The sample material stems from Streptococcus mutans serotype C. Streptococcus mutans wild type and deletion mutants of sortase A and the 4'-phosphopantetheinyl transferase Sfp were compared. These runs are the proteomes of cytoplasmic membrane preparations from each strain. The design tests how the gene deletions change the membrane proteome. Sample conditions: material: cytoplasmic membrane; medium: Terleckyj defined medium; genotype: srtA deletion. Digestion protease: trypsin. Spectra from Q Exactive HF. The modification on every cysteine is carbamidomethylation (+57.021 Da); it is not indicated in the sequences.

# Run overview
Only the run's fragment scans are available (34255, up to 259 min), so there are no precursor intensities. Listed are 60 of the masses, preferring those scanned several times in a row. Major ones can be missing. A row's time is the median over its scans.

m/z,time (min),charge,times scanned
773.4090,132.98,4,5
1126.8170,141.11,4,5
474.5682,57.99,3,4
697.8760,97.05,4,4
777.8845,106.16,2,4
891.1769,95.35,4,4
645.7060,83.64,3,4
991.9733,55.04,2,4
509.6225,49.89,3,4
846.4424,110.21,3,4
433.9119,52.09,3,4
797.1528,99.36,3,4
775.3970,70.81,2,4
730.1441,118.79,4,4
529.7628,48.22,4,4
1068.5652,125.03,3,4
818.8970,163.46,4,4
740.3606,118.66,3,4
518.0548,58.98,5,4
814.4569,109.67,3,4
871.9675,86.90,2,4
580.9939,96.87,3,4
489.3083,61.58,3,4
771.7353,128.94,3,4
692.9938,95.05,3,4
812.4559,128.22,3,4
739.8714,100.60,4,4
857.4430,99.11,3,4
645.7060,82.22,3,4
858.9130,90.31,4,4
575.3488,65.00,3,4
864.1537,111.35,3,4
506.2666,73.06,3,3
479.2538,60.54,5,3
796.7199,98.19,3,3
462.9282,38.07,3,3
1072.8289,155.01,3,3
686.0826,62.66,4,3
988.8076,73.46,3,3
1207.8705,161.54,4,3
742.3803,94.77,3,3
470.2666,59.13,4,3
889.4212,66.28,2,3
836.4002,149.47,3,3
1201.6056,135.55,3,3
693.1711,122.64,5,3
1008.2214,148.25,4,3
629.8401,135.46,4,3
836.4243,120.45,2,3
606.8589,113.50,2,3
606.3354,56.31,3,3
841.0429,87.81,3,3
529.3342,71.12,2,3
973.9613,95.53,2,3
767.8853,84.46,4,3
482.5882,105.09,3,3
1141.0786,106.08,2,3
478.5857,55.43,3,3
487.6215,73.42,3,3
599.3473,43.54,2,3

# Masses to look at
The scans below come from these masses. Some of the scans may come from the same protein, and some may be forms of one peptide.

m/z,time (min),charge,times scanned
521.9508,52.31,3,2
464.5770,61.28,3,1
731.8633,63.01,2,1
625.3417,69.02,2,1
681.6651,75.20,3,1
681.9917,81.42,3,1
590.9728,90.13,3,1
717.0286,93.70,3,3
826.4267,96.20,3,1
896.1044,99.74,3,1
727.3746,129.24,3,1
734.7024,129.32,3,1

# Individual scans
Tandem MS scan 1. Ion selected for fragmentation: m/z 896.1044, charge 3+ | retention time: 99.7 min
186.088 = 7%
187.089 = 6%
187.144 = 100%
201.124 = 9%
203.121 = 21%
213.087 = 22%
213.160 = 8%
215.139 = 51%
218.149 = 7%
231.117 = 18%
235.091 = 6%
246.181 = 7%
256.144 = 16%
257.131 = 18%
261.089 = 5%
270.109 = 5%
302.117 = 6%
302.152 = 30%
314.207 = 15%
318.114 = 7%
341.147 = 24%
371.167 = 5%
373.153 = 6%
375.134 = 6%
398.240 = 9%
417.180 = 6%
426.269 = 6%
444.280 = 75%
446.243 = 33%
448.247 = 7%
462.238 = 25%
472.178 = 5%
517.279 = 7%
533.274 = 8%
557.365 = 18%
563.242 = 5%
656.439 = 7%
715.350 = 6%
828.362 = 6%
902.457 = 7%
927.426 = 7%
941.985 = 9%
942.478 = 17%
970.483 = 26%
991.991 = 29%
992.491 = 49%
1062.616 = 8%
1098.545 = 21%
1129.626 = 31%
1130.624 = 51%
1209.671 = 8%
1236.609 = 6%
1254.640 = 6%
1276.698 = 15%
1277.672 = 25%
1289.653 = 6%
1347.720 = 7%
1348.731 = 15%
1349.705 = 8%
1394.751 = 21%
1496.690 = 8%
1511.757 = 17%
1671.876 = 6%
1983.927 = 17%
Leading candidate: GIMMENAGPDFEGQFYDKVLPTVK, probability 0.90
What each peak is: 444.280 (y4); 302.152 (b3); 970.483 (y17^2); 341.147 (int. AGPD); 1394.751 (y12); 557.365 (y5); 941.985 (y16^2); 1209.671 (y10); 1062.616 (y9); 246.181 (y2); 656.439 (y6); 375.134 (int. MEN); 426.269 (y4-H2O); 270.109 (int. GPD)

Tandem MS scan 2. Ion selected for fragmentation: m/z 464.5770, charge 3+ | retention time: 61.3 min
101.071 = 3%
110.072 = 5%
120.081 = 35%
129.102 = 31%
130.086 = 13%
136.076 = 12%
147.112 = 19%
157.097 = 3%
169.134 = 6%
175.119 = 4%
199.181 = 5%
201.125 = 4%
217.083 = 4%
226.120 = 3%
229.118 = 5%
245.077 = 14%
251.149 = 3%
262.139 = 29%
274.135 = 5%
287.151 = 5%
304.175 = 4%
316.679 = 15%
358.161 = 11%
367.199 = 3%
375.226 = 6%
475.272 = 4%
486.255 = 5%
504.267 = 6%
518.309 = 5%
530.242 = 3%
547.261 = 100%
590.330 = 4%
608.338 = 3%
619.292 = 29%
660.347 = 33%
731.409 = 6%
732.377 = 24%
Leading candidate: FRQDILDEIDK, probability 0.99
What each peak is: 547.261 (b4); 120.081 (imm(F)); 660.347 (b5); 129.102 (y1-H2O); 262.139 (y2); 619.292 (y5); 732.377 (y6); 147.112 (y1); 245.077 (int. DE); 130.086 (y1-NH3); 358.161 (int. LDE); 504.267 (y4); 375.226 (y3); 274.135 (b4^2); 287.151 (b2-NH3); 229.118 (int. DI); 486.255 (y4-H2O); 304.175 (b2); 217.083 (int. DE-CO); 201.125 (int. DI-CO); 101.071 (imm(Q))

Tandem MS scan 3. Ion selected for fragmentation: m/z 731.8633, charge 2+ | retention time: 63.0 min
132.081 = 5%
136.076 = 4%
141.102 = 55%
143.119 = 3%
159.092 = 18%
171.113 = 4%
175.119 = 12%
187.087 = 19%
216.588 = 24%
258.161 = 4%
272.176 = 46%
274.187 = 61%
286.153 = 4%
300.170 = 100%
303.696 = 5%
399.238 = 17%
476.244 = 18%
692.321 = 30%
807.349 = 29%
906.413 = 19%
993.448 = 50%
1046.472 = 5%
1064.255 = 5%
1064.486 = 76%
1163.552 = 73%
Leading candidate: LWVASVDTDSDVR, probability 0.99
What each peak is: 300.170 (b2); 1064.486 (y10); 1163.552 (y11); 274.187 (y2); 993.448 (y9); 272.176 (a2); 692.321 (y6); 807.349 (y7); 906.413 (y8); 476.244 (y4); 159.092 (imm(W)); 399.238 (b3); 175.119 (y1); 1046.472 (y10-H2O); 171.113 (int. VA); 258.161 (int. WV-CO); 286.153 (int. WV); 143.119 (int. VA-CO)

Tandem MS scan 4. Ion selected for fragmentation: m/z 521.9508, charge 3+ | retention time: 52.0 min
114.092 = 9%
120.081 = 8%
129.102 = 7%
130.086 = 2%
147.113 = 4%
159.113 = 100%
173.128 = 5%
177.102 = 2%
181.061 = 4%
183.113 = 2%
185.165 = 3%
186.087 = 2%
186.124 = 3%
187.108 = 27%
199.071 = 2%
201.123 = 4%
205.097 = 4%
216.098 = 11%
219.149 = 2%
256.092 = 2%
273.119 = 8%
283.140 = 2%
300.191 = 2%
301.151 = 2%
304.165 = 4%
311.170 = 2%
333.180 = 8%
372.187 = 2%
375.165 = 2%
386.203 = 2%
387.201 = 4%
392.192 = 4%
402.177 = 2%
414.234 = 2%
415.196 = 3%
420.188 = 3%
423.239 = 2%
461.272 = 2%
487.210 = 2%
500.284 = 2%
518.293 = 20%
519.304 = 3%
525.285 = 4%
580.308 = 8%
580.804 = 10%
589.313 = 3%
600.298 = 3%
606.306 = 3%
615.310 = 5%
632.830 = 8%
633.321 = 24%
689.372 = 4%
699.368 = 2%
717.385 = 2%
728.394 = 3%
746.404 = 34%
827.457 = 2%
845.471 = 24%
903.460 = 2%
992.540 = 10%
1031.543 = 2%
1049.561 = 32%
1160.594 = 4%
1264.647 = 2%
Leading candidate: SVLSQGFVLDGKGEK, probability 0.99
What each peak is: 159.113 (a2); 746.404 (y7); 1049.561 (y10); 187.108 (b2); 845.471 (y8); 633.321 (y6); 518.293 (y5); 216.098 (int. SQ); 580.804 (y11-NH3^2); 992.540 (y9); 120.081 (imm(F)); 333.180 (y3); 273.119 (int. SQG); 580.308 (y11-H2O^2); 632.830 (y12^2); 129.102 (y1-H2O); 173.128 (int. LS-CO); 615.310 (y6-H2O); 201.123 (int. LS); 147.113 (y1); 304.165 (int. GFV); 205.097 (int. GF); 1160.594 (y11-NH3); 689.372 (y13^2); 525.285 (y10^2); 728.394 (y7-H2O); 420.188 (int. SQGF); 186.124 (int. GK); 589.313 (y11^2); 130.086 (y1-NH3); 1031.543 (y10-H2O); 461.272 (y4); 1264.647 (y12); 186.087 (int. QG); 177.102 (int. GF-CO); 300.191 (b3); 827.457 (y8-H2O); 423.239 (y8^2); 386.203 (int. LSQG); 301.151 (int. DGK); 414.234 (y8-H2O^2); 183.113 (int. LS-H2O); 500.284 (y5-H2O); 372.187 (int. GKGE)

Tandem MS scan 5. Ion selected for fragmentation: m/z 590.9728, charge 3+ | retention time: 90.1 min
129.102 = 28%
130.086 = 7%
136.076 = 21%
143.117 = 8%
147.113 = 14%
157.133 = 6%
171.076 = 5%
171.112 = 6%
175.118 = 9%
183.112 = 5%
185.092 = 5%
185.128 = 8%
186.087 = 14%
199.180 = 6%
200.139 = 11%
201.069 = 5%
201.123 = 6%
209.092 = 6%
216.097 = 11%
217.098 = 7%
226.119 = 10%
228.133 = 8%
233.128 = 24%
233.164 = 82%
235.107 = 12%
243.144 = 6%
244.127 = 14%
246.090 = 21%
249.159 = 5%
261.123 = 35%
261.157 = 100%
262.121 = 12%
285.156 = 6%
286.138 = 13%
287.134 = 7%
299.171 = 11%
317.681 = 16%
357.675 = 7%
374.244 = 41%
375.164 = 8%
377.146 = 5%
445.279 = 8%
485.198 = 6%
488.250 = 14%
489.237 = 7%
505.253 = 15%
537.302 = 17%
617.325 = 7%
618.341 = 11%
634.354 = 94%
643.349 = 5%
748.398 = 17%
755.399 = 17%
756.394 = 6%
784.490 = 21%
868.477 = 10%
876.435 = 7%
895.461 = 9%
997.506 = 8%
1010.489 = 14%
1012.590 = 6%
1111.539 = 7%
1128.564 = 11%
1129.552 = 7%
Leading candidate: FLIANTTDFNPYINK, probability 0.99
What each peak is: 261.157 (b2); 634.354 (y5); 233.164 (a2); 374.244 (b3); 261.123 (int. PY); 129.102 (y1-H2O); 233.128 (int. PY-CO); 136.076 (imm(Y)); 748.398 (y6); 537.302 (y4); 317.681 (y5^2); 244.127 (y2-NH3); 147.113 (y1); 488.250 (int. NPYI); 1010.489 (y8); 186.087 (int. AN); 200.139 (int. IN-CO); 216.097 (int. NT); 299.171 (int. IAN); 895.461 (y7); 375.164 (int. NPY); 185.128 (int. IA); 228.133 (int. IN); 445.279 (b4); 876.435 (b8); 1111.539 (y9); 287.134 (int. ANT); 617.325 (y5-NH3); 130.086 (y1-NH3); 157.133 (int. IA-CO); 243.144 (b2-H2O); 377.146 (int. DFN); 643.349 (b6-NH3)
Likely co-fragmented peptide: MNIGQVMELHLGMAAR (3+, m/z 590.96): 175.118 (y1); 246.090 (b2); 505.253 (y5); 618.341 (y6); 755.399 (y7); 868.477 (y8); 1128.564 (y10)

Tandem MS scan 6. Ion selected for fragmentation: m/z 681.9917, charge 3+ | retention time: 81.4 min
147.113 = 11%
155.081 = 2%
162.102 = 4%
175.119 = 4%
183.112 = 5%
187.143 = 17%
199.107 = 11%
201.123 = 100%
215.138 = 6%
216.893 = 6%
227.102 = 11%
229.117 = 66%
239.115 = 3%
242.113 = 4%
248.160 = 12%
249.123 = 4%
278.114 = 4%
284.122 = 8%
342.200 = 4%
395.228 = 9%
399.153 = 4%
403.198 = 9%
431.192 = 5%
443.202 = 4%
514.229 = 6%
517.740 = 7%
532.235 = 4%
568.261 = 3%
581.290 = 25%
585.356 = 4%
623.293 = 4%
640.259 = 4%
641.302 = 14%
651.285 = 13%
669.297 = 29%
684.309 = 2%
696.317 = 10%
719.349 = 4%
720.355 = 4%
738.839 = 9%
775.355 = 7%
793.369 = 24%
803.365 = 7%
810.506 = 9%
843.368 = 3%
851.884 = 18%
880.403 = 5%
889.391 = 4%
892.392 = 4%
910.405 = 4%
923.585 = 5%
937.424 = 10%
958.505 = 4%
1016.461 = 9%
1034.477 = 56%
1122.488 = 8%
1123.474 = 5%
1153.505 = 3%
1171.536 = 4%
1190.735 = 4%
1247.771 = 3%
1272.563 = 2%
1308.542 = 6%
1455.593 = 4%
Leading candidate: DLLPEGFTHPGSPN(deam)GEFTK, probability 0.99
What each peak is: 201.123 (a2); 229.117 (b2); 1034.477 (y10); 669.297 (int. PEGFTH); 581.290 (y5); 793.369 (y7); 851.884 (y16^2); 248.160 (y2); 147.113 (y1); 199.107 (int. PE-CO); 227.102 (int. PE); 937.424 (y9); 696.317 (y6); 1016.461 (y10-H2O); 395.228 (y3); 738.839 (y14^2); 284.122 (int. PEG); 803.365 (y15^2); 775.355 (y7-H2O); 517.740 (y10^2); 880.403 (y8); 431.192 (int. PEGF); 532.235 (int. PEGFT); 1171.536 (y11); 242.113 (int. PGS); 443.202 (int. GFTH); 342.200 (b3); 249.123 (int. FT); 568.261 (y16^3); 843.368 (y16-NH3^2); 239.115 (int. TH); 155.081 (int. PG)

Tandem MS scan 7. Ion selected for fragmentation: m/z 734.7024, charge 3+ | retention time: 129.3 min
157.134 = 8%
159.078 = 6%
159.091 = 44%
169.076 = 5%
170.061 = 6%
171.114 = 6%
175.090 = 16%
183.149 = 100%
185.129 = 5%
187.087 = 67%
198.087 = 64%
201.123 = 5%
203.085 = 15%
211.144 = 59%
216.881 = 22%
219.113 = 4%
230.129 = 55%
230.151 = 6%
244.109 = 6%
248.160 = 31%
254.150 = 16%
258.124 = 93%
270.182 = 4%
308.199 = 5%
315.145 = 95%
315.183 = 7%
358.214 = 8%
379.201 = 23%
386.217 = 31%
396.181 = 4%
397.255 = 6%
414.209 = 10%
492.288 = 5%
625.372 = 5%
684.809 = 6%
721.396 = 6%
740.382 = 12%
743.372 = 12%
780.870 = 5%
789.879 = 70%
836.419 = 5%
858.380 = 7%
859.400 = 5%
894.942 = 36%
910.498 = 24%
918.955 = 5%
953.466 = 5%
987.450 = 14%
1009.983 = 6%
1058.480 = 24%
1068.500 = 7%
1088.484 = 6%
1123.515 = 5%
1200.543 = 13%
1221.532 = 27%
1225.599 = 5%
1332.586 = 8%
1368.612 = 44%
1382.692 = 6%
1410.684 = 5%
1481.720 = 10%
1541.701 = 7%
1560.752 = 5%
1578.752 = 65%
Leading candidate: AWGVPLPIFYAEDGTAIMTK plus a sodium ion in place of a proton (+21.982 Da), site not determined, probability 0.90
What each peak is: 183.149 (int. PL-CO); 315.145 (b3); 258.124 (b2); 789.879 (y14^2); 1578.752 (y14); 211.144 (int. PL); 230.129 (a2); 1368.612 (y12); 159.091 (imm(W)); 894.942 (y16^2); 248.160 (y2); 386.217 (a4); 1221.532 (y11); 1058.480 (y10); 379.201 (y3); 254.150 (int. GVP); 987.450 (y9); 1481.720 (b13); 414.209 (b4); 358.214 (int. PIF); 157.134 (int. AI-CO); 684.809 (y12^2); 244.109 (int. WG); 721.396 (b7); 230.151 (y2-H2O); 159.078 (int. GT); 1560.752 (y14-H2O); 185.129 (int. AI); 780.870 (y14-H2O^2); 492.288 (y4); 836.419 (y8); 308.199 (int. PLP)

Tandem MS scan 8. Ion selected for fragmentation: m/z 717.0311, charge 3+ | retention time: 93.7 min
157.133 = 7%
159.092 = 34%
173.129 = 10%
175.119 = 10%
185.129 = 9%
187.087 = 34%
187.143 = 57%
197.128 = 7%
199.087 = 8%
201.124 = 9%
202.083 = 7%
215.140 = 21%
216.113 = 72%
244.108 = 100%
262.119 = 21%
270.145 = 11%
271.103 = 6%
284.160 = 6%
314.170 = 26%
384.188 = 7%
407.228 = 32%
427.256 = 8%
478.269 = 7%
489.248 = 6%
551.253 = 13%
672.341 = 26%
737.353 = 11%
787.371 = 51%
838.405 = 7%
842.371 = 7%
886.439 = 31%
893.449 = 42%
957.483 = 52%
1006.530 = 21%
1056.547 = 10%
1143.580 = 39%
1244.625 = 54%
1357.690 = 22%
Leading candidate: GWFNSSLITSVAVN(deam)GHAPYK, probability 0.99
What each peak is: 244.108 (b2); 216.113 (a2); 187.143 (int. IT-CO); 1244.625 (y12); 957.483 (y9); 787.371 (y7); 1143.580 (y11); 159.092 (imm(W)); 407.228 (y3); 886.439 (y8); 672.341 (y6); 1357.690 (y13); 215.140 (int. IT); 262.119 (int. FN); 173.129 (int. SL-CO); 1056.547 (y10); 201.124 (int. SL); 202.083 (int. NS); 197.128 (int. IT-H2O); 478.269 (y4)

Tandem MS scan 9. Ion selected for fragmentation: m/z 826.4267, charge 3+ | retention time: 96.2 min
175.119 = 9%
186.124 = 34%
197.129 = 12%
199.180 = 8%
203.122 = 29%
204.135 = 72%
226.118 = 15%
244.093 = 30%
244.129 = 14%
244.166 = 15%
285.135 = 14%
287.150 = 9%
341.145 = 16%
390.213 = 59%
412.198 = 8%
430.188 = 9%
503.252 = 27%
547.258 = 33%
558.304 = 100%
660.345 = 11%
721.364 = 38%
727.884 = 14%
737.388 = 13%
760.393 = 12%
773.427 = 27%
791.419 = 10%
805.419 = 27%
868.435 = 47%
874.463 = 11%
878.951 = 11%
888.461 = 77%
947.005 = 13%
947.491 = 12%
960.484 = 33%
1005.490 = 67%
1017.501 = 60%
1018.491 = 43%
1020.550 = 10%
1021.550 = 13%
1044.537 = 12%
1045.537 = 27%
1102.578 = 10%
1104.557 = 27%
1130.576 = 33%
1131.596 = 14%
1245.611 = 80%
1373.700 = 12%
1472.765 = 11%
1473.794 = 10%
Leading candidate: FRQDILDEIDKVHFYPAWGK, probability 0.99
What each peak is: 558.304 (y5); 1245.611 (b10); 888.461 (b7); 204.135 (y2); 1005.490 (y8); 1017.501 (b8); 390.213 (y3); 868.435 (y7); 721.364 (y6); 186.124 (y2-H2O); 1130.576 (b9); 960.484 (b15^2); 547.258 (b4); 244.093 (int. QD); 805.419 (b13^2); 773.427 (b6); 503.252 (y8^2); 1104.557 (y9); 727.884 (b12-H2O^2); 244.129 (int. DK); 285.135 (int. HF); 1044.537 (b17^2); 1373.700 (b11); 1472.765 (b12); 660.345 (b5); 878.951 (b14^2); 287.150 (b2-NH3); 412.198 (int. PAWG)

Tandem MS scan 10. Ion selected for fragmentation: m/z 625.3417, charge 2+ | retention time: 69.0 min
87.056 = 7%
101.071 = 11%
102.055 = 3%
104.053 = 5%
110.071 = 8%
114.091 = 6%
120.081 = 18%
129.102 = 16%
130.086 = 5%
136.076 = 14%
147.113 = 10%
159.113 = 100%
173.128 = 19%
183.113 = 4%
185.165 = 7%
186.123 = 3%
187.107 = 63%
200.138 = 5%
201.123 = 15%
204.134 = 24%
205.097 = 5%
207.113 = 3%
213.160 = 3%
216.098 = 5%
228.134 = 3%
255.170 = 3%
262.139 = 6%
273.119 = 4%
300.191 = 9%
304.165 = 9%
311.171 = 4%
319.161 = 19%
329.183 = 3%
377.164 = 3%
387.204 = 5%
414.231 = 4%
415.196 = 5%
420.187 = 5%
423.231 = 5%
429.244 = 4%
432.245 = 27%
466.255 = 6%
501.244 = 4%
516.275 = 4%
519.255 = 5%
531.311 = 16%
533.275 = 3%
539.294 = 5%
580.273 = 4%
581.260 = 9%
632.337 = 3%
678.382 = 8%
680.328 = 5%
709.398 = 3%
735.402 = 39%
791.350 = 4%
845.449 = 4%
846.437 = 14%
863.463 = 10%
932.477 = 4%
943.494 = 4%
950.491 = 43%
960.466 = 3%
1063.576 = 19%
Against scan 4, this peptide measures about 314.16 Da lighter. Shared peaks include scan 4's b2, b3 and y1. Shifted by that mass: scan 4's y5 to 204.134 (y2 here), y6 to 319.161 (y3 here), y7 to 432.245 (y4 here), y8 to 531.311 (y5 here), y9 to 678.382 (y6 here).
Leading candidate: SVLSQGFVLDGK, probability 0.99
What each peak is: 159.113 (a2); 187.107 (b2); 950.491 (y9); 735.402 (y7); 432.245 (y4); 204.134 (y2); 1063.576 (y10); 319.161 (y3); 173.128 (int. LS-CO); 120.081 (imm(F)); 129.102 (y1-H2O); 531.311 (y5); 201.123 (int. LS); 846.437 (y8-NH3); 101.071 (imm(Q)); 147.113 (y1); 863.463 (y8); 304.165 (int. GFV); 300.191 (b3); 678.382 (y6); 185.165 (int. VL-CO); 420.187 (int. SQGF); 216.098 (int. SQ); 130.086 (y1-NH3); 205.097 (int. GF); 423.231 (y8-H2O^2); 273.119 (int. SQG); 311.171 (int. LSQ-H2O); 414.231 (y4-H2O); 183.113 (int. LS-H2O); 845.449 (y8-H2O); 932.477 (y9-H2O); 213.160 (int. VL); 186.123 (y2-H2O); 329.183 (int. LSQ)

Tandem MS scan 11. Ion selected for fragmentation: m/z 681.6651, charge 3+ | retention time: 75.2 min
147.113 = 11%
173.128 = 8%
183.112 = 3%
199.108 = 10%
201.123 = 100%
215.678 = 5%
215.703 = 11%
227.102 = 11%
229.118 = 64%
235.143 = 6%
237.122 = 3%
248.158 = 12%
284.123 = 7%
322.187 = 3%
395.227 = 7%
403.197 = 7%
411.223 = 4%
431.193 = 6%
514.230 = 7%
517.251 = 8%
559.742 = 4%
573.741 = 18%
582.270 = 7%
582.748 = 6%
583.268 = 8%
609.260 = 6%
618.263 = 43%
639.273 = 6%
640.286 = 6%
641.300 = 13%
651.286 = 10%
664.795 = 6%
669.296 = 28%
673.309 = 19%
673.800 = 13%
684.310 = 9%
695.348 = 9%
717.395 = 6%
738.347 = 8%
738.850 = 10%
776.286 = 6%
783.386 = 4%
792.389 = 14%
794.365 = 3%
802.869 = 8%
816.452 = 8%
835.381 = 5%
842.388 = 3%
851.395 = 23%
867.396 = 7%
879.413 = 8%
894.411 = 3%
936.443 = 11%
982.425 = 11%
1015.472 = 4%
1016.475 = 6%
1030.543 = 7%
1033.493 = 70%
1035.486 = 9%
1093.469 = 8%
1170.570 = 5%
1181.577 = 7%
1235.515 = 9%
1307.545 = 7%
Relative to scan 6, this peptide measures about 0.98 Da lighter. Shared peaks include scan 6's b2, y1, y2 and y3. Shifted by that mass, divided by the ion's charge: scan 6's y7 to 792.389, y8 to 879.413, y9 to 936.443, y10 to 1033.493, y10^2 to 517.251.
Leading candidate: DLLPEGFTHPGSPNGEFTK, probability 0.99
What each peak is: 201.123 (a2); 1033.493 (y10); 229.118 (b2); 669.296 (int. PEGFTH); 851.395 (y16^2); 792.389 (y7); 248.158 (y2); 227.102 (int. PE); 936.443 (y9); 147.113 (y1); 199.108 (int. PE-CO); 738.850 (y14^2+i); 517.251 (y10^2); 738.347 (y14^2); 879.413 (y8); 802.869 (y15^2); 284.123 (int. PEG); 395.227 (y3); 1016.475 (y10-NH3); 431.193 (int. PEGF); 1170.570 (y11); 1015.472 (y10-H2O); 794.365 (y15-NH3^2); 842.388 (y16-H2O^2)

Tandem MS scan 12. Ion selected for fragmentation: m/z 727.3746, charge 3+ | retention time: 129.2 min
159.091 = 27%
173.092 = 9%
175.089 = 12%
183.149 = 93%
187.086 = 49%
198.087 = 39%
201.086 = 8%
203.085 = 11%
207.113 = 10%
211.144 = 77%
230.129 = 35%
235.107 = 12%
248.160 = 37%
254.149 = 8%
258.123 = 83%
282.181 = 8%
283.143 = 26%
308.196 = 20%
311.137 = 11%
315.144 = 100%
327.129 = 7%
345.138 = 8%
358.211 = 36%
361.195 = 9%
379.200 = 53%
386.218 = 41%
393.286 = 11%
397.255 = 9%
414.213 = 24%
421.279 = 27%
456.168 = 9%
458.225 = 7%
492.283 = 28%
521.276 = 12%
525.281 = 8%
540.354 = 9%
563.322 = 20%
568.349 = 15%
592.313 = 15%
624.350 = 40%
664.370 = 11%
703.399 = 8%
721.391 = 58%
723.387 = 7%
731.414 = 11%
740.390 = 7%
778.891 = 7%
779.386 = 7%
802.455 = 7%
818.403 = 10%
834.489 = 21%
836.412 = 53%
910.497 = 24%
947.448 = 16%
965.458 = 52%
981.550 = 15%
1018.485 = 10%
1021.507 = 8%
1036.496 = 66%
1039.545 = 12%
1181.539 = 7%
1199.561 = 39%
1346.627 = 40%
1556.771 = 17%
Relative to scan 7, this peptide measures about 21.98 Da lighter. Shared peaks include scan 7's b2, b3, b4, y2, y3, y4 and y8. Moved by the same mass: that scan's y9 to 965.458, y10 to 1036.496, y11 to 1199.561, y12 to 1346.627, y14 to 1556.771.
Leading candidate: AWGVPLPIFYAEDGTAIMTK, probability 0.99
What each peak is: 315.144 (b3); 183.149 (int. PL-CO); 258.123 (b2); 211.144 (int. PL); 1036.496 (y10); 379.200 (y3); 836.412 (y8); 965.458 (y9); 386.218 (a4); 1346.627 (y12); 624.350 (b6); 1199.561 (y11); 248.160 (y2); 358.211 (int. PIF); 230.129 (a2); 492.283 (y4); 421.279 (int. PLPI); 159.091 (imm(W)); 283.143 (int. FY-CO); 414.213 (b4); 834.489 (b8); 563.322 (y5); 308.196 (int. PLP); 1556.771 (y14); 947.448 (y9-H2O); 592.313 (int. PIFYA); 981.550 (b9); 568.349 (int. PLPIF); 521.276 (int. PIFY); 235.107 (int. YA); 731.414 (int. PLPIFY); 311.137 (int. FY); 664.370 (y6); 207.113 (int. YA-CO); 1018.485 (y10-H2O); 818.403 (y8-H2O); 173.092 (int. TA); 361.195 (y7^2); 345.138 (int. DGTA); 703.399 (b7-H2O); 254.149 (int. GVP); 201.086 (int. AE); 779.386 (y14^2+i); 778.891 (y14^2); 1181.539 (y11-H2O)
Likely co-fragmented peptide: AMVETGIDFLAAGIGNIHGPYPANWEGLDLDHLK (5+, m/z 727.76): 203.085 (b2); 397.255 (y3); 740.390 (y6); 910.497 (y8); 1039.545 (y9)

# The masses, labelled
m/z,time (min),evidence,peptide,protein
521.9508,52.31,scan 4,SVLSQGFVLDGKGEK,ileS
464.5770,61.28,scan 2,FRQDILDEIDK,ileS
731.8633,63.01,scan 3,LWVASVDTDSDVR,ileS
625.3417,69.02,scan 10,SVLSQGFVLDGK,ileS
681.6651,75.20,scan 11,DLLPEGFTHPGSPNGEFTK,ileS
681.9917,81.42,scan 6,DLLPEGFTHPGSPN(deam)GEFTK,ileS
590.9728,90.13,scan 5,FLIANTTDFNPYINK,ileS
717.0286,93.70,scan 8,GWFNSSLITSVAVN(deam)GHAPYK,ileS
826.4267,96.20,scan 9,FRQDILDEIDKVHFYPAWGK,ileS
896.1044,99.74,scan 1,GIMMENAGPDFEGQFYDKVLPTVK,ileS
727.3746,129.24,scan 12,AWGVPLPIFYAEDGTAIMTK,ileS
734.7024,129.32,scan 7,"AWGVPLPIFYAEDGTAIMTK plus a sodium ion in place of a proton (+21.982 Da), site not determined",ileS

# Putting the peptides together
- Scans 1, 2, 3, 4, 5, 6, 7, 8, 9, 10, 11 and 12: 10 peptides of Isoleucine--tRNA ligase (ileS, Q8DVD3). These scans cover residues 354-377, 419-438, 458-477, 502-520, 561-595, 620-632 and 654-668 of its 930 residues.